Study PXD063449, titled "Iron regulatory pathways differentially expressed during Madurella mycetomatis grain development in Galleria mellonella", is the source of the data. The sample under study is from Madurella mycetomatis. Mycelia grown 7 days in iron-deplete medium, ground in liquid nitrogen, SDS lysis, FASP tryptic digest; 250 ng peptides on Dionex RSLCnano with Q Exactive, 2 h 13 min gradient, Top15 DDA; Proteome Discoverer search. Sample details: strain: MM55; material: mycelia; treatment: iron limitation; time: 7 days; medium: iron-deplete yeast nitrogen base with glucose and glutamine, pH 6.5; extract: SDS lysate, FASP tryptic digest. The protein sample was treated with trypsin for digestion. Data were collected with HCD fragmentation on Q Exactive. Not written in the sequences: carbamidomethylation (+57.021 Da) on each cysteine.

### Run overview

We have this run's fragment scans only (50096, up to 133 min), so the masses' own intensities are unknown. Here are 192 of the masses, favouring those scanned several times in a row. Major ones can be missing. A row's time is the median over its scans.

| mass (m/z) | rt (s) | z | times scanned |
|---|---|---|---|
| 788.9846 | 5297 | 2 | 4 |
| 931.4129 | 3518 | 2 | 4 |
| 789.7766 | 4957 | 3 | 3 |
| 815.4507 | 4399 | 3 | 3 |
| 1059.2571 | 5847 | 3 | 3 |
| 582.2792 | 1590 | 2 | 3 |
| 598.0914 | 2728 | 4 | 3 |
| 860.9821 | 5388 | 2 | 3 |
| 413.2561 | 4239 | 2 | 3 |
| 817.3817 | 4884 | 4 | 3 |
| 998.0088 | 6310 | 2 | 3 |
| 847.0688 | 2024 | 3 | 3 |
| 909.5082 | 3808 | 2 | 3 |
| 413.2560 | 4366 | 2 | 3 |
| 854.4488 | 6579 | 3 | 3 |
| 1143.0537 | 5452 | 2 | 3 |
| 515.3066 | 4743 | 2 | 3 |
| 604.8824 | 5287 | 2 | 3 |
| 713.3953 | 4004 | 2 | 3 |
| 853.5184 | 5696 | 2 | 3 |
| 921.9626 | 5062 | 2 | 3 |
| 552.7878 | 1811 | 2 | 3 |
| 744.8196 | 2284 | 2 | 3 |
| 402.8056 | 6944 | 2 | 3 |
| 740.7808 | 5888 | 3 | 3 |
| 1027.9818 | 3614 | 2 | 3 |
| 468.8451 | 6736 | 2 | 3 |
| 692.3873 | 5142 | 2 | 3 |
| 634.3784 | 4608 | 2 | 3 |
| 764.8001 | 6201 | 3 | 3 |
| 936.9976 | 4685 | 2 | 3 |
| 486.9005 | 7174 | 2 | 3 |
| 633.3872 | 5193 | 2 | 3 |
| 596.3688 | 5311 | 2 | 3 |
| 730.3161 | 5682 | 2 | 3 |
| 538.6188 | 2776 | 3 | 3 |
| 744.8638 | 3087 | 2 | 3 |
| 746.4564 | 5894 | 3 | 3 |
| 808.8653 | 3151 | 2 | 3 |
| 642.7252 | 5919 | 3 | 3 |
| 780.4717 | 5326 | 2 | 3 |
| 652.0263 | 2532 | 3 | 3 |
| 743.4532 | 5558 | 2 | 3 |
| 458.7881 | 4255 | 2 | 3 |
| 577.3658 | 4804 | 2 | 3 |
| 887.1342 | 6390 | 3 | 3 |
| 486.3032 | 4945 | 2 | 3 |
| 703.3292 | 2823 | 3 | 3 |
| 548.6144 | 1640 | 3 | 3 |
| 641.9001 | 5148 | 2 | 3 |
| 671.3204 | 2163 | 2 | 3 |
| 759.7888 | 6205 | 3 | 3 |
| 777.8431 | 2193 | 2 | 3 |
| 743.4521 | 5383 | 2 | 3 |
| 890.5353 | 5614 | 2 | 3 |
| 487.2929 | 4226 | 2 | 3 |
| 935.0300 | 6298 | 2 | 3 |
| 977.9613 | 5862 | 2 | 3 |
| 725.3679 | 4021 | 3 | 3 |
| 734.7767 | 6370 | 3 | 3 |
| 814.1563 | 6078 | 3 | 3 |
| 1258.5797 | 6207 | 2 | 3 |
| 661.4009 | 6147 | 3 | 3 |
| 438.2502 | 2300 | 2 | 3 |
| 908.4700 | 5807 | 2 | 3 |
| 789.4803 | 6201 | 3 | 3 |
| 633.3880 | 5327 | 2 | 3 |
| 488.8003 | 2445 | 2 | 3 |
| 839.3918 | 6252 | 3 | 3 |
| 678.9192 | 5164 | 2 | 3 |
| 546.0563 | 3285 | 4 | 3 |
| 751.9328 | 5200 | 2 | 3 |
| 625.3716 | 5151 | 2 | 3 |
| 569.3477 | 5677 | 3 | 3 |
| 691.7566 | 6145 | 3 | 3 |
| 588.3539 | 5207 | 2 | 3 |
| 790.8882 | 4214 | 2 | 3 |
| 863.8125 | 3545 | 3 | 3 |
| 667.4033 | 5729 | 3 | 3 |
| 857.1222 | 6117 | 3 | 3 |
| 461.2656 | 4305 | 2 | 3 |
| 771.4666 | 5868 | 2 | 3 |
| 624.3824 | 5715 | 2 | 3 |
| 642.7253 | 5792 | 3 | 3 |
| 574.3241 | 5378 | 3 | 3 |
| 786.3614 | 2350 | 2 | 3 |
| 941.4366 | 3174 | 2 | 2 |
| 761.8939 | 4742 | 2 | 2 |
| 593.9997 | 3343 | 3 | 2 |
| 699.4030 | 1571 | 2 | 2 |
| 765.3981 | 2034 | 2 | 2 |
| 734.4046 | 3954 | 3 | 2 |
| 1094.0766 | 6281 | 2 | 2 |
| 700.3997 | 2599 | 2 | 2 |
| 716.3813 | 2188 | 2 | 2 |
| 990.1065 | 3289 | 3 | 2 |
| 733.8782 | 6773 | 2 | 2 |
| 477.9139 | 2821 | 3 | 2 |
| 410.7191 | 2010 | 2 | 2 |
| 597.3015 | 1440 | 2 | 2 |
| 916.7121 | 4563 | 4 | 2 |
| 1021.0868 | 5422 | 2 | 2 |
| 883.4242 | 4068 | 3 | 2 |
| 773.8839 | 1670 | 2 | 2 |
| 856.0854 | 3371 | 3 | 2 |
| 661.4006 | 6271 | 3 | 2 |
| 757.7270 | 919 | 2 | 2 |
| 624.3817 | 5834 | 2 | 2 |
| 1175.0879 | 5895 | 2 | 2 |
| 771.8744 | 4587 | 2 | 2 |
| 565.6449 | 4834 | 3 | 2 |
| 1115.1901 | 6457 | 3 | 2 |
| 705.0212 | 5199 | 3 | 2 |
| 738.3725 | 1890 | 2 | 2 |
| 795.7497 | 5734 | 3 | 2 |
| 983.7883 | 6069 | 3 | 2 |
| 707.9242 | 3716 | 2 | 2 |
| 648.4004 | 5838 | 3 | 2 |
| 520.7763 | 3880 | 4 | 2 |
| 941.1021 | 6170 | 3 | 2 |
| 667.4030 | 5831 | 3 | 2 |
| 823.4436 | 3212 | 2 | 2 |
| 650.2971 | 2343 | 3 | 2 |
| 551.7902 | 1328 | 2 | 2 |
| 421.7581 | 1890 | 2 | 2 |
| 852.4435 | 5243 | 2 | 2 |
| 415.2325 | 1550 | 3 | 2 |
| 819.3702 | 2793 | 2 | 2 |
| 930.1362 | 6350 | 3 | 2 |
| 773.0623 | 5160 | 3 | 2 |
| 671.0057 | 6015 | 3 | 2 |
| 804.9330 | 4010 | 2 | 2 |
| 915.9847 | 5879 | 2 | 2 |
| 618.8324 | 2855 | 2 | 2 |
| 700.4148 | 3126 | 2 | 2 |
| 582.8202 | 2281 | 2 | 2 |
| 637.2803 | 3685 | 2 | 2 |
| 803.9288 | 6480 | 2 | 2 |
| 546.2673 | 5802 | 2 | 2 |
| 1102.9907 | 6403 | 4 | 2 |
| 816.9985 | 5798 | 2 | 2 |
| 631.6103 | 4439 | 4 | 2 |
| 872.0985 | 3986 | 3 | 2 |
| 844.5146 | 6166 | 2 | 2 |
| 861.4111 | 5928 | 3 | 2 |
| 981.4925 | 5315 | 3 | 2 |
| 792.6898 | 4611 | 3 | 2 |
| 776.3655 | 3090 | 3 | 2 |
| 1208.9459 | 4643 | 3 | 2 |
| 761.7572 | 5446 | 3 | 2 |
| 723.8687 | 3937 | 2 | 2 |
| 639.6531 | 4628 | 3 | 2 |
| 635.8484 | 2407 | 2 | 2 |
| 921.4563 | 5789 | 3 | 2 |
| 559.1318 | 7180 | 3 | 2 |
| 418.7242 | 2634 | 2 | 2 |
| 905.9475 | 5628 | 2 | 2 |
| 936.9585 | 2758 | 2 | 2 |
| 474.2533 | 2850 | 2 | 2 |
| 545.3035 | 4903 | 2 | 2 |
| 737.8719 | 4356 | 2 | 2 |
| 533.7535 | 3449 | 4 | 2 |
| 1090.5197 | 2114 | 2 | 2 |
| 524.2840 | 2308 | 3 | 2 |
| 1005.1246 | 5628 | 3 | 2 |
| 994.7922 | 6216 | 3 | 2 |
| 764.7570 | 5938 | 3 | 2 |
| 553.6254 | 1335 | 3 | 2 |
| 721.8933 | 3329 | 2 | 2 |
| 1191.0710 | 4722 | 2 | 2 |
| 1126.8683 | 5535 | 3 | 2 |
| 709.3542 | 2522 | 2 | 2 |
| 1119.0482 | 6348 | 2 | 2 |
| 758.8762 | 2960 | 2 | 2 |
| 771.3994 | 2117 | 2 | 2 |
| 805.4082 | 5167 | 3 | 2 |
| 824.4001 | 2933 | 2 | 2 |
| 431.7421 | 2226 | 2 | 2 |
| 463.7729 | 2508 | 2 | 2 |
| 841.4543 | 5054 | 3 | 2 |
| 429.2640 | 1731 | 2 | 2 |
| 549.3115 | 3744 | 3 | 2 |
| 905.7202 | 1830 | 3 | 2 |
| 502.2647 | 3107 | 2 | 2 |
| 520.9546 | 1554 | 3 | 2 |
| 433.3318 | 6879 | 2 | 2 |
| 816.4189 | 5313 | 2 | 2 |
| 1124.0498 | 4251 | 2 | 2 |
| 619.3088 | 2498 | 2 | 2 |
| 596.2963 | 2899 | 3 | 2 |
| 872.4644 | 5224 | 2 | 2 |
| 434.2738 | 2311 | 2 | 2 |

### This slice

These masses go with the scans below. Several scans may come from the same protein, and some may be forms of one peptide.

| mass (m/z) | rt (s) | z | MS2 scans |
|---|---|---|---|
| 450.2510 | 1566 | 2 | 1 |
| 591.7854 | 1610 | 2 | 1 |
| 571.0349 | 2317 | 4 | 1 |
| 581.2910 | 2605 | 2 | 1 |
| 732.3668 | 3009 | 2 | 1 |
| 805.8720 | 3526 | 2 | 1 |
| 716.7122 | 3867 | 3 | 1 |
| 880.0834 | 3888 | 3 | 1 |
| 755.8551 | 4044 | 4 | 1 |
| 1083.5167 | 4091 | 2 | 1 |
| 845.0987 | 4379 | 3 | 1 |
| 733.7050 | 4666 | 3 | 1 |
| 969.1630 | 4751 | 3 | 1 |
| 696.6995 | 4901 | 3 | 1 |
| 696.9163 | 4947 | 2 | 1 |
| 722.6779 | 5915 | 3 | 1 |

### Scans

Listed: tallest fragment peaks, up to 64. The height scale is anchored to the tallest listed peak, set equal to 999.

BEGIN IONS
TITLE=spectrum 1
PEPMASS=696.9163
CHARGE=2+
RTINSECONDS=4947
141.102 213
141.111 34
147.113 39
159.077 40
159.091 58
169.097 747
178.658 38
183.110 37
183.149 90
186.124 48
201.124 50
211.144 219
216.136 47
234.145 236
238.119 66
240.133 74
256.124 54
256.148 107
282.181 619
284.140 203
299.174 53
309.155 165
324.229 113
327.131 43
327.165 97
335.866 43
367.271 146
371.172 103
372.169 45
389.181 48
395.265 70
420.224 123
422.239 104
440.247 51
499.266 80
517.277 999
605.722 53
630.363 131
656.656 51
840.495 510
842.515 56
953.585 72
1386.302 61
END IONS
Leading candidate: SAPALIPLLPWSK
Probability: 99%
Ions assigned: [(141.10, "internal AP-CO"), (147.11, "y1"), (159.08, "b2"), (159.09, "imm(W)"), (169.10, "internal AP"), (183.15, "internal IP-CO"), (211.14, "internal IP"), (216.14, "y2-H2O"), (234.15, "y2"), (238.12, "b3-H2O"), (240.13, "internal APA"), (256.12, "b3"), (282.18, "internal PAL"), (284.14, "internal PW"), (299.17, "a4"), (309.16, "b4-H2O"), (324.23, "internal LIP"), (327.17, "b4"), (371.17, "internal PWS"), (395.27, "internal PALI"), (420.22, "y3"), (422.24, "b5-H2O"), (440.25, "b5"), (499.27, "y4-H2O"), (517.28, "y4"), (630.36, "y5"), (840.50, "y7"), (953.59, "y8")]

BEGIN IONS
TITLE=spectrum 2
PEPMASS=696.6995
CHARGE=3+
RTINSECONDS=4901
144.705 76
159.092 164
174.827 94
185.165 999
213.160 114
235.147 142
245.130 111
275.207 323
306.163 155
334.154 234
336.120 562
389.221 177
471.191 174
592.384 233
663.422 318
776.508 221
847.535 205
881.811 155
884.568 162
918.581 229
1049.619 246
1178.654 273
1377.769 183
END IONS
Leading candidate: LVYGDYAQEMAAIAGFIKK
Probability: 99%
Ions assigned: [(185.17, "a2"), (213.16, "b2"), (275.21, "y2"), (336.12, "internal YGD"), (389.22, "internal IAGF"), (592.38, "y5"), (663.42, "y6"), (776.51, "y7"), (847.54, "y8"), (918.58, "y9"), (1049.62, "y10"), (1178.65, "y11"), (1377.77, "y13")]

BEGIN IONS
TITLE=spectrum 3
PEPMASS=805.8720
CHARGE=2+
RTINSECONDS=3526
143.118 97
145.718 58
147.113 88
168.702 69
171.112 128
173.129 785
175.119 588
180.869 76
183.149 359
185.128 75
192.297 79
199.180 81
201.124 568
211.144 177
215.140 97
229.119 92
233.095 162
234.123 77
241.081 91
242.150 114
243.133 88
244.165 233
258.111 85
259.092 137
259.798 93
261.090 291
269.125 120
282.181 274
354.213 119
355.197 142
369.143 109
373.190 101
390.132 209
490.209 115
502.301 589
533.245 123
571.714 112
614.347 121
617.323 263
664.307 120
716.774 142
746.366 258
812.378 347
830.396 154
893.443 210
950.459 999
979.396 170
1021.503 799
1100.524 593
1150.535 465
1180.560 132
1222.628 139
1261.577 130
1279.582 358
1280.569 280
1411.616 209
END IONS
Leading candidate: SLMEEAGFEDVVER
Probability: 99%
Ions assigned: [(173.13, "a2"), (175.12, "y1"), (201.12, "b2"), (229.12, "internal VE"), (233.10, "internal ME-CO"), (241.08, "internal EE-H2O"), (258.11, "internal EAG"), (259.09, "internal EE"), (261.09, "internal ME"), (390.13, "internal MEE"), (502.30, "y4"), (617.32, "y5"), (746.37, "y6"), (893.44, "y7"), (950.46, "y8"), (1021.50, "y9"), (1150.54, "y10"), (1261.58, "y11-H2O"), (1279.58, "y11")]

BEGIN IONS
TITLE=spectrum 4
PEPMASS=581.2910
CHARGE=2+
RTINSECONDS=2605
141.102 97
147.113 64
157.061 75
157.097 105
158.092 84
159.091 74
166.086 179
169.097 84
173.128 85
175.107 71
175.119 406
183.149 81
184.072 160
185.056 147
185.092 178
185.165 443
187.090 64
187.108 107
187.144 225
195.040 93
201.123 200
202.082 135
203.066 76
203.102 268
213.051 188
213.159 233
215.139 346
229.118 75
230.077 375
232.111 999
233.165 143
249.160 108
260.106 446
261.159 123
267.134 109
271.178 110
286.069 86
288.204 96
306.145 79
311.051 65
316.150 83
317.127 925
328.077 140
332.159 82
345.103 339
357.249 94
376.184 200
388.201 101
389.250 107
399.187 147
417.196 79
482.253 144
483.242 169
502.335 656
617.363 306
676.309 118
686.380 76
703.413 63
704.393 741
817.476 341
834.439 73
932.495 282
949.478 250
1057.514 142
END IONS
Leading candidate: NDDLSDLTIR
Probability: 99%
Ions assigned: [(158.09, "y1-NH3"), (175.12, "y1"), (202.08, "a2"), (213.05, "b2-NH3"), (230.08, "b2"), (271.18, "y2-NH3"), (288.20, "y2"), (316.15, "internal DLS"), (328.08, "b3-NH3"), (345.10, "b3"), (389.25, "y3"), (417.20, "internal SDLT"), (502.34, "y4"), (617.36, "y5"), (686.38, "y6-H2O"), (704.39, "y6"), (817.48, "y7"), (932.50, "y8")]

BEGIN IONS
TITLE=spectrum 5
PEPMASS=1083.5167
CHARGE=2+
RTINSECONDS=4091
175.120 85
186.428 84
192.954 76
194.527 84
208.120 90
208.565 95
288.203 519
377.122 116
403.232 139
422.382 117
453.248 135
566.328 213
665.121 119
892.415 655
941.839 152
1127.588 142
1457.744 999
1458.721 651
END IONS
Leading candidate: SFCGSGIPAGINIPNYDDIR
Probability: 90%
Ions assigned: [(175.12, "y1"), (288.20, "y2"), (403.23, "y3"), (453.25, "internal PAGIN"), (566.33, "internal PAGINI"), (892.42, "y7"), (1457.74, "y13")]

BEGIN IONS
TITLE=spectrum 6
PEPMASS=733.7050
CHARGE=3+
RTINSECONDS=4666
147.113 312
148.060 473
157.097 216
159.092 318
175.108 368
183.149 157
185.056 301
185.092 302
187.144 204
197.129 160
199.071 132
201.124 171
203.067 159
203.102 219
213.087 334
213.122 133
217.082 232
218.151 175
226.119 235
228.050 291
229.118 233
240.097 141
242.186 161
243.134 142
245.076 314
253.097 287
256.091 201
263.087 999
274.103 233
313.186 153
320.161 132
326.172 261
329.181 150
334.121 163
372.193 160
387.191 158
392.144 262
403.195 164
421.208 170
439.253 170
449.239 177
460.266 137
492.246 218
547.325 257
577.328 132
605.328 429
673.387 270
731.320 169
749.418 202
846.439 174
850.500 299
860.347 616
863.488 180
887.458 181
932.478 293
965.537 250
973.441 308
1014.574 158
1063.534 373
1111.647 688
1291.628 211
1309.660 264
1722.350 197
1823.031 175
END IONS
Leading candidate: unknown

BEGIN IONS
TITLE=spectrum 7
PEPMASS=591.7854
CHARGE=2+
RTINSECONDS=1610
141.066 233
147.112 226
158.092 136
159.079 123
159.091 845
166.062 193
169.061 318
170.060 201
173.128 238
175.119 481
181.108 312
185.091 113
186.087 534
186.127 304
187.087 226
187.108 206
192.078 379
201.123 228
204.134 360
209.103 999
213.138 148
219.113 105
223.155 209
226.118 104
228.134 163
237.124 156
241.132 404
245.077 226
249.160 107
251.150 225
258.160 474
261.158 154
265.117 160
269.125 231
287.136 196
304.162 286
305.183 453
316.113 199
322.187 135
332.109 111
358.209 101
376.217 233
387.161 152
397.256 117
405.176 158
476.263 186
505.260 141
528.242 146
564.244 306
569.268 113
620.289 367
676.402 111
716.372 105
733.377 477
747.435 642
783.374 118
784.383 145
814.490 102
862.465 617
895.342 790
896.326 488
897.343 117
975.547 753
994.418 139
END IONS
Leading candidate: ANTYLDEATGK
Probability: 99%
Ions assigned: [(147.11, "y1"), (158.09, "a2"), (169.06, "b2-NH3"), (186.09, "b2"), (187.11, "y2-NH3"), (204.13, "y2"), (269.13, "b3-H2O"), (287.14, "b3"), (305.18, "y3"), (316.11, "internal DEA"), (358.21, "y4-H2O"), (376.22, "y4"), (505.26, "y5"), (620.29, "y6"), (733.38, "y7")]

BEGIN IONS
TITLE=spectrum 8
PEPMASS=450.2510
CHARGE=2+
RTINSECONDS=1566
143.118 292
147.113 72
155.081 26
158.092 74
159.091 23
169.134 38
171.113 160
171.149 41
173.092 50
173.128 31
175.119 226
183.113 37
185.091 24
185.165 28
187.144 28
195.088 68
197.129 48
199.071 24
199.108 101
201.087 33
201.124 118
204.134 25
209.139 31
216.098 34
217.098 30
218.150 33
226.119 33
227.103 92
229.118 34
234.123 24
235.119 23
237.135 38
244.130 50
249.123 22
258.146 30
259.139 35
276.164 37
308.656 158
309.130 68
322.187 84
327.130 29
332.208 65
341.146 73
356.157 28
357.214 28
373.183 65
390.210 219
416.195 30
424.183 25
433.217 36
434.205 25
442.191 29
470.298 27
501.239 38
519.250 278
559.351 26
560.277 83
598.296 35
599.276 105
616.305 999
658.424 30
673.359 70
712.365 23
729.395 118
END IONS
Leading candidate: GLLPENTR
Probability: 99%
Ions assigned: [(143.12, "a2"), (158.09, "y1-NH3"), (171.11, "b2"), (175.12, "y1"), (199.11, "internal PE-CO"), (216.10, "internal NT"), (227.10, "internal PE"), (259.14, "y2-NH3"), (276.16, "y2"), (308.66, "y5++"), (341.15, "internal PEN"), (373.18, "y3-NH3"), (390.21, "y3"), (442.19, "internal PENT"), (501.24, "y4-H2O"), (519.25, "y4"), (598.30, "y5-H2O"), (599.28, "y5-NH3"), (616.31, "y5"), (712.37, "y6-NH3"), (729.40, "y6")]

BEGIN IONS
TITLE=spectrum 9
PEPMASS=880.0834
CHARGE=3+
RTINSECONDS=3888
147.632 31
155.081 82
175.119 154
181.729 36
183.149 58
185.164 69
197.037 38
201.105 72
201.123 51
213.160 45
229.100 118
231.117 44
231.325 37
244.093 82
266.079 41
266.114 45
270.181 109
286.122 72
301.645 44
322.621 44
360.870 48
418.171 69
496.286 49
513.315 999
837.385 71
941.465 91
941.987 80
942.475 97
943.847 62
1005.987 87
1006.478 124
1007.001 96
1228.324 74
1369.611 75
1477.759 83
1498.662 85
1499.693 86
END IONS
Leading candidate: DQGPMVECNIGFIETYRDPAGIR
Probability: 60%
Ions assigned: [(155.08, "internal GP"), (175.12, "y1"), (201.11, "internal PM-CO"), (229.10, "internal PM"), (231.12, "internal MV"), (244.09, "b2"), (286.12, "internal GPM"), (496.29, "y5-NH3"), (513.32, "y5"), (941.47, "y16++"), (1005.99, "y17++"), (1477.76, "y13-NH3")]

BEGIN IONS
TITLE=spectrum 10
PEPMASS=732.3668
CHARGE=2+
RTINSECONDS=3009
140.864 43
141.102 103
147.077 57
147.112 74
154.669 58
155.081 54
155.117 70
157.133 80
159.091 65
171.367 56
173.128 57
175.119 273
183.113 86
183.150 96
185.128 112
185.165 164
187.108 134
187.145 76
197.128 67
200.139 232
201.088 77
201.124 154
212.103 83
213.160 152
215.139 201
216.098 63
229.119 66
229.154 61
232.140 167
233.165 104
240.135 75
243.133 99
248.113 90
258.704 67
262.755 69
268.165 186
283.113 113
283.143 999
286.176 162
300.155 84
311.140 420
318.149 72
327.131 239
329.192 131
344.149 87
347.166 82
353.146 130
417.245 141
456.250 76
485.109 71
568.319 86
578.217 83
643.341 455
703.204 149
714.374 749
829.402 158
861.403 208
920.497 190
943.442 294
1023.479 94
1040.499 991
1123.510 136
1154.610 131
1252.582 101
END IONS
Leading candidate: YFLPNDAPEIER
Probability: 90%
Ions assigned: [(175.12, "y1"), (212.10, "internal PN"), (215.14, "internal EI-CO"), (243.13, "internal EI"), (283.14, "a2"), (311.14, "b2"), (327.13, "internal PND"), (417.25, "y3"), (643.34, "y5"), (714.37, "y6"), (829.40, "y7"), (943.44, "y8"), (1023.48, "y9-NH3"), (1040.50, "y9")]

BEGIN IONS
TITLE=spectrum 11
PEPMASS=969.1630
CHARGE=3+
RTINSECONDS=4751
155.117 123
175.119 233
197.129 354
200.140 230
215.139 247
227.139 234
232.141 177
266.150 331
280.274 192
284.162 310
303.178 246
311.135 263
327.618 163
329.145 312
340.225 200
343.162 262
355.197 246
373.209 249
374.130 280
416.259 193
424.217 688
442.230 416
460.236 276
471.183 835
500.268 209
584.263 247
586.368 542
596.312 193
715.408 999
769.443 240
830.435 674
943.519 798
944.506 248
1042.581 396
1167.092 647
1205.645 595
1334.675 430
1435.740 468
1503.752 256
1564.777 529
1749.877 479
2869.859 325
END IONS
Leading candidate: SAITSIPSGGGDIGKETEYVIDEGLLAGR
Probability: 99%
Ions assigned: [(175.12, "y1"), (197.13, "internal IT-H2O"), (215.14, "internal IT"), (232.14, "y2"), (303.18, "y3"), (343.16, "internal GGDI"), (355.20, "b4-H2O"), (373.21, "b4"), (416.26, "y4"), (442.23, "b5-H2O"), (460.24, "b5"), (471.18, "internal PSGGGD"), (586.37, "y6"), (715.41, "y7"), (830.44, "y8"), (943.52, "y9"), (1042.58, "y10"), (1167.09, "y23++"), (1205.65, "y11"), (1334.68, "y12"), (1435.74, "y13"), (1564.78, "y14"), (1749.88, "y16")]

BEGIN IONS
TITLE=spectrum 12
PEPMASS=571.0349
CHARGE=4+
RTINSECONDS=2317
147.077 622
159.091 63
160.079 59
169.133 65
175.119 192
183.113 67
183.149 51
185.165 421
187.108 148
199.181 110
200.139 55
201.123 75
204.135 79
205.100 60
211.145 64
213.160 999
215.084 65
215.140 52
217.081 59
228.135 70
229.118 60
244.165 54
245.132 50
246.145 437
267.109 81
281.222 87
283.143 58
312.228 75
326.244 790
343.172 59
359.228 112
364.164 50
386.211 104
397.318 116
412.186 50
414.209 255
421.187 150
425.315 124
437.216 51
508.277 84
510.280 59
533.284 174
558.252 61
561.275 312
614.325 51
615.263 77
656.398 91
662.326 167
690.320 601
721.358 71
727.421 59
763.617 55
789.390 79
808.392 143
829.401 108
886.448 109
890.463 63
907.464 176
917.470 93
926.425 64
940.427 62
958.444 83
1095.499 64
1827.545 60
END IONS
Leading candidate: RDAAFEVQVGLHELTGHGCGK
Probability: 99%
Ions assigned: [(187.11, "y2-NH3"), (204.14, "y2"), (343.17, "b3"), (364.16, "y3"), (386.21, "a4"), (414.21, "b4"), (421.19, "y4"), (437.22, "internal GLHE"), (533.28, "a5"), (558.25, "y5"), (561.28, "b5"), (615.26, "y6"), (662.33, "a6"), (690.32, "b6"), (789.39, "b7"), (829.40, "y8"), (940.43, "y9-H2O"), (958.44, "y9"), (1095.50, "y10")]

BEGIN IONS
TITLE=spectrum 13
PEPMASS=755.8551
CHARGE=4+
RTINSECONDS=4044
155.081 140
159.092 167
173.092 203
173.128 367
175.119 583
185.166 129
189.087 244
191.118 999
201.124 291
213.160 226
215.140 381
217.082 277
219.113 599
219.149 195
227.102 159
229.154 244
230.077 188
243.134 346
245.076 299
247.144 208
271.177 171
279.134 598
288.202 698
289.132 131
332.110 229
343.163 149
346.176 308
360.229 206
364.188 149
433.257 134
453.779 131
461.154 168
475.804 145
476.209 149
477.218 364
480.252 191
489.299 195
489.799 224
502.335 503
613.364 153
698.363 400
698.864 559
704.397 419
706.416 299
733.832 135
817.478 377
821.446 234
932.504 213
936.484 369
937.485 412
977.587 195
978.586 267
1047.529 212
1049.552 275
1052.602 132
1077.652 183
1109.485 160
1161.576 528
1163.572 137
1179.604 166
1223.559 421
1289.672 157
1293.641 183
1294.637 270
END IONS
Relative to scan 4, the neutral mass is about 1858.82 Da heavier. Shared peaks include that scan's y1, y2, y4, y6, y7 and y8.
Leading candidate: AFLEAEDDFCKLEYKNDDLSDLTIR
Probability: 90%
Ions assigned: [(175.12, "y1"), (191.12, "a2"), (219.11, "b2"), (271.18, "y2-NH3"), (288.20, "y2"), (502.34, "y4"), (704.40, "y6"), (817.48, "y7"), (932.50, "y8"), (1047.53, "y9"), (1161.58, "y10"), (1289.67, "y11")]

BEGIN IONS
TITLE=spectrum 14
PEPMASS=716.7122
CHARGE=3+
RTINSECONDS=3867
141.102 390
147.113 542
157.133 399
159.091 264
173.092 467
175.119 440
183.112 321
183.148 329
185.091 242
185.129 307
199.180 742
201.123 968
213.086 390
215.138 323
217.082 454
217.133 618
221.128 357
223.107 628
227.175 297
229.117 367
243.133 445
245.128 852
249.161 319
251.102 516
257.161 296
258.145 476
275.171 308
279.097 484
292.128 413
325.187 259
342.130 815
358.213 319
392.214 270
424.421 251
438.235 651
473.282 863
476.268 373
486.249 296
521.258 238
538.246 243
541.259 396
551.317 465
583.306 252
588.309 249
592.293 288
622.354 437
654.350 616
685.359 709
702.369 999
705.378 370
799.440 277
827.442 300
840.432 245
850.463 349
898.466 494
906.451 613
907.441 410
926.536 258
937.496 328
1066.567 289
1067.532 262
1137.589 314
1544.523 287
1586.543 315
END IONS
Leading candidate: APDEKIPFIAESDLALYQK
Probability: 99%
Ions assigned: [(141.10, "a2"), (147.11, "y1"), (257.16, "y2-H2O"), (258.15, "y2-NH3"), (275.17, "y2"), (342.13, "internal PDE"), (358.21, "internal IPF"), (438.24, "y3"), (541.26, "b5"), (551.32, "y4"), (583.31, "internal PDEKI"), (622.35, "y5"), (654.35, "b6"), (850.46, "y7"), (898.47, "b8"), (937.50, "y8")]
Likely also present: LLSELDGKDINELIAEGSTK/3 at m/z 715.72, with b2 227.18, y4 392.21, y5 521.26, y6 592.29, y7 705.38

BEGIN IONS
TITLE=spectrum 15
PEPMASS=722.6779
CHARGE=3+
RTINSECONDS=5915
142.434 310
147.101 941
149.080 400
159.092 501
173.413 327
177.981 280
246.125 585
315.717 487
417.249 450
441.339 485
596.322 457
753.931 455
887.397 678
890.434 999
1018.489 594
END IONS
Leading candidate: QYDPTLEGMIQSWAEREL
Probability: 60%
Ions assigned: [(159.09, "imm(W)"), (417.25, "y3"), (890.43, "y7"), (1018.49, "y8")]

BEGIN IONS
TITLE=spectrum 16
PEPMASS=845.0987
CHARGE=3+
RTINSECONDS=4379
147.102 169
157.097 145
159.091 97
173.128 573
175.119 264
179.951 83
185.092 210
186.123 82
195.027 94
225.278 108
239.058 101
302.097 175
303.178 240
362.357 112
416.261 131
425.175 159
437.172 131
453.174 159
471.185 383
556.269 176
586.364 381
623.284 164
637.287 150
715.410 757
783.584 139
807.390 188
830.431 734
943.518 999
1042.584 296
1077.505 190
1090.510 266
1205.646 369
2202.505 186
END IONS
Against scan 11, the neutral mass is about 372.19 Da lighter. The peaks in common include that scan's y3, y4, y6, y7, y8, y9, y10 and y11.
Leading candidate: SIPSGGGDIGKETEYVIDEGLLAGR
Probability: 90%
Ions assigned: [(157.10, "internal PS-CO"), (173.13, "a2"), (175.12, "y1"), (185.09, "internal PS"), (186.12, "internal GK"), (302.10, "internal DEG"), (303.18, "y3"), (416.26, "y4"), (471.19, "internal PSGGGD"), (556.27, "b7"), (586.36, "y6"), (715.41, "y7"), (830.43, "y8"), (943.52, "y9"), (1042.58, "y10"), (1205.65, "y11")]

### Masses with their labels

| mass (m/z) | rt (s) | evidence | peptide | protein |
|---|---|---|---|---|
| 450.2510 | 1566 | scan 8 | GLLPENTR | Dipeptidyl peptidase 3 (A0A175WH54) |
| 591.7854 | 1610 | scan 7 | ANTYLDEATGK | Dipeptidyl peptidase 3 (A0A175WH54) |
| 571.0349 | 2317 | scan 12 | RDAAFEVQVGLHELTGHGCGK | Dipeptidyl peptidase 3 (A0A175WH54) |
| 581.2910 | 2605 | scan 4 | NDDLSDLTIR | Dipeptidyl peptidase 3 (A0A175WH54) |
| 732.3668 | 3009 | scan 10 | YFLPNDAPEIER | Trans-aconitate 2-methyltransferase (A0A175W4Y2) |
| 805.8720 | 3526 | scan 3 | SLMEEAGFEDVVER | Trans-aconitate 2-methyltransferase (A0A175W4Y2) |
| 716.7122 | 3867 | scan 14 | APDEKIPFIAESDLALYQK | Dipeptidyl peptidase 3 (A0A175WH54) |
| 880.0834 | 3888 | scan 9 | DQGPMVECNIGFIETYRDPAGIR (uncertain) | Dipeptidyl peptidase 3 (A0A175WH54), if the peptide is right |
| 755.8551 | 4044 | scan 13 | AFLEAEDDFCKLEYKNDDLSDLTIR | Dipeptidyl peptidase 3 (A0A175WH54) |
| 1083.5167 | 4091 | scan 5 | SFCGSGIPAGINIPNYDDIR | Dipeptidyl peptidase 3 (A0A175WH54) |
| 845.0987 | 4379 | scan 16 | SIPSGGGDIGKETEYVIDEGLLAGR | Dipeptidyl peptidase 3 (A0A175WH54) |
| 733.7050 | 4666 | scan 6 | unknown | - |
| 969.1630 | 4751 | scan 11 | SAITSIPSGGGDIGKETEYVIDEGLLAGR | Dipeptidyl peptidase 3 (A0A175WH54) |
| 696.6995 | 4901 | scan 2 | LVYGDYAQEMAAIAGFIKK | Dipeptidyl peptidase 3 (A0A175WH54) |
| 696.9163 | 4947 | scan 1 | SAPALIPLLPWSK | Dipeptidyl peptidase 3 (A0A175WH54) |
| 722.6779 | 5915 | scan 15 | QYDPTLEGMIQSWAEREL (uncertain) | Dipeptidyl peptidase 3 (A0A175WH54), if the peptide is right |

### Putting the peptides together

- Scans 1, 2, 4, 5, 7, 8, 11, 12, 13, 14 and 16: 11 peptides of Dipeptidyl peptidase 3 (MMYC01_200526, A0A175WH54). These scans cover residues 191-198, 213-241, 245-263, 345-357, 376-395, 413-431, 433-453, 579-603 and 672-682 of its 704 residues. Scans 9 and 15 may belong here too.
- Scans 3 and 10: 2 peptides of Trans-aconitate 2-methyltransferase (MMYC01_206369, A0A175W4Y2). These scans cover residues 6-17 and 182-195 of its 284 residues.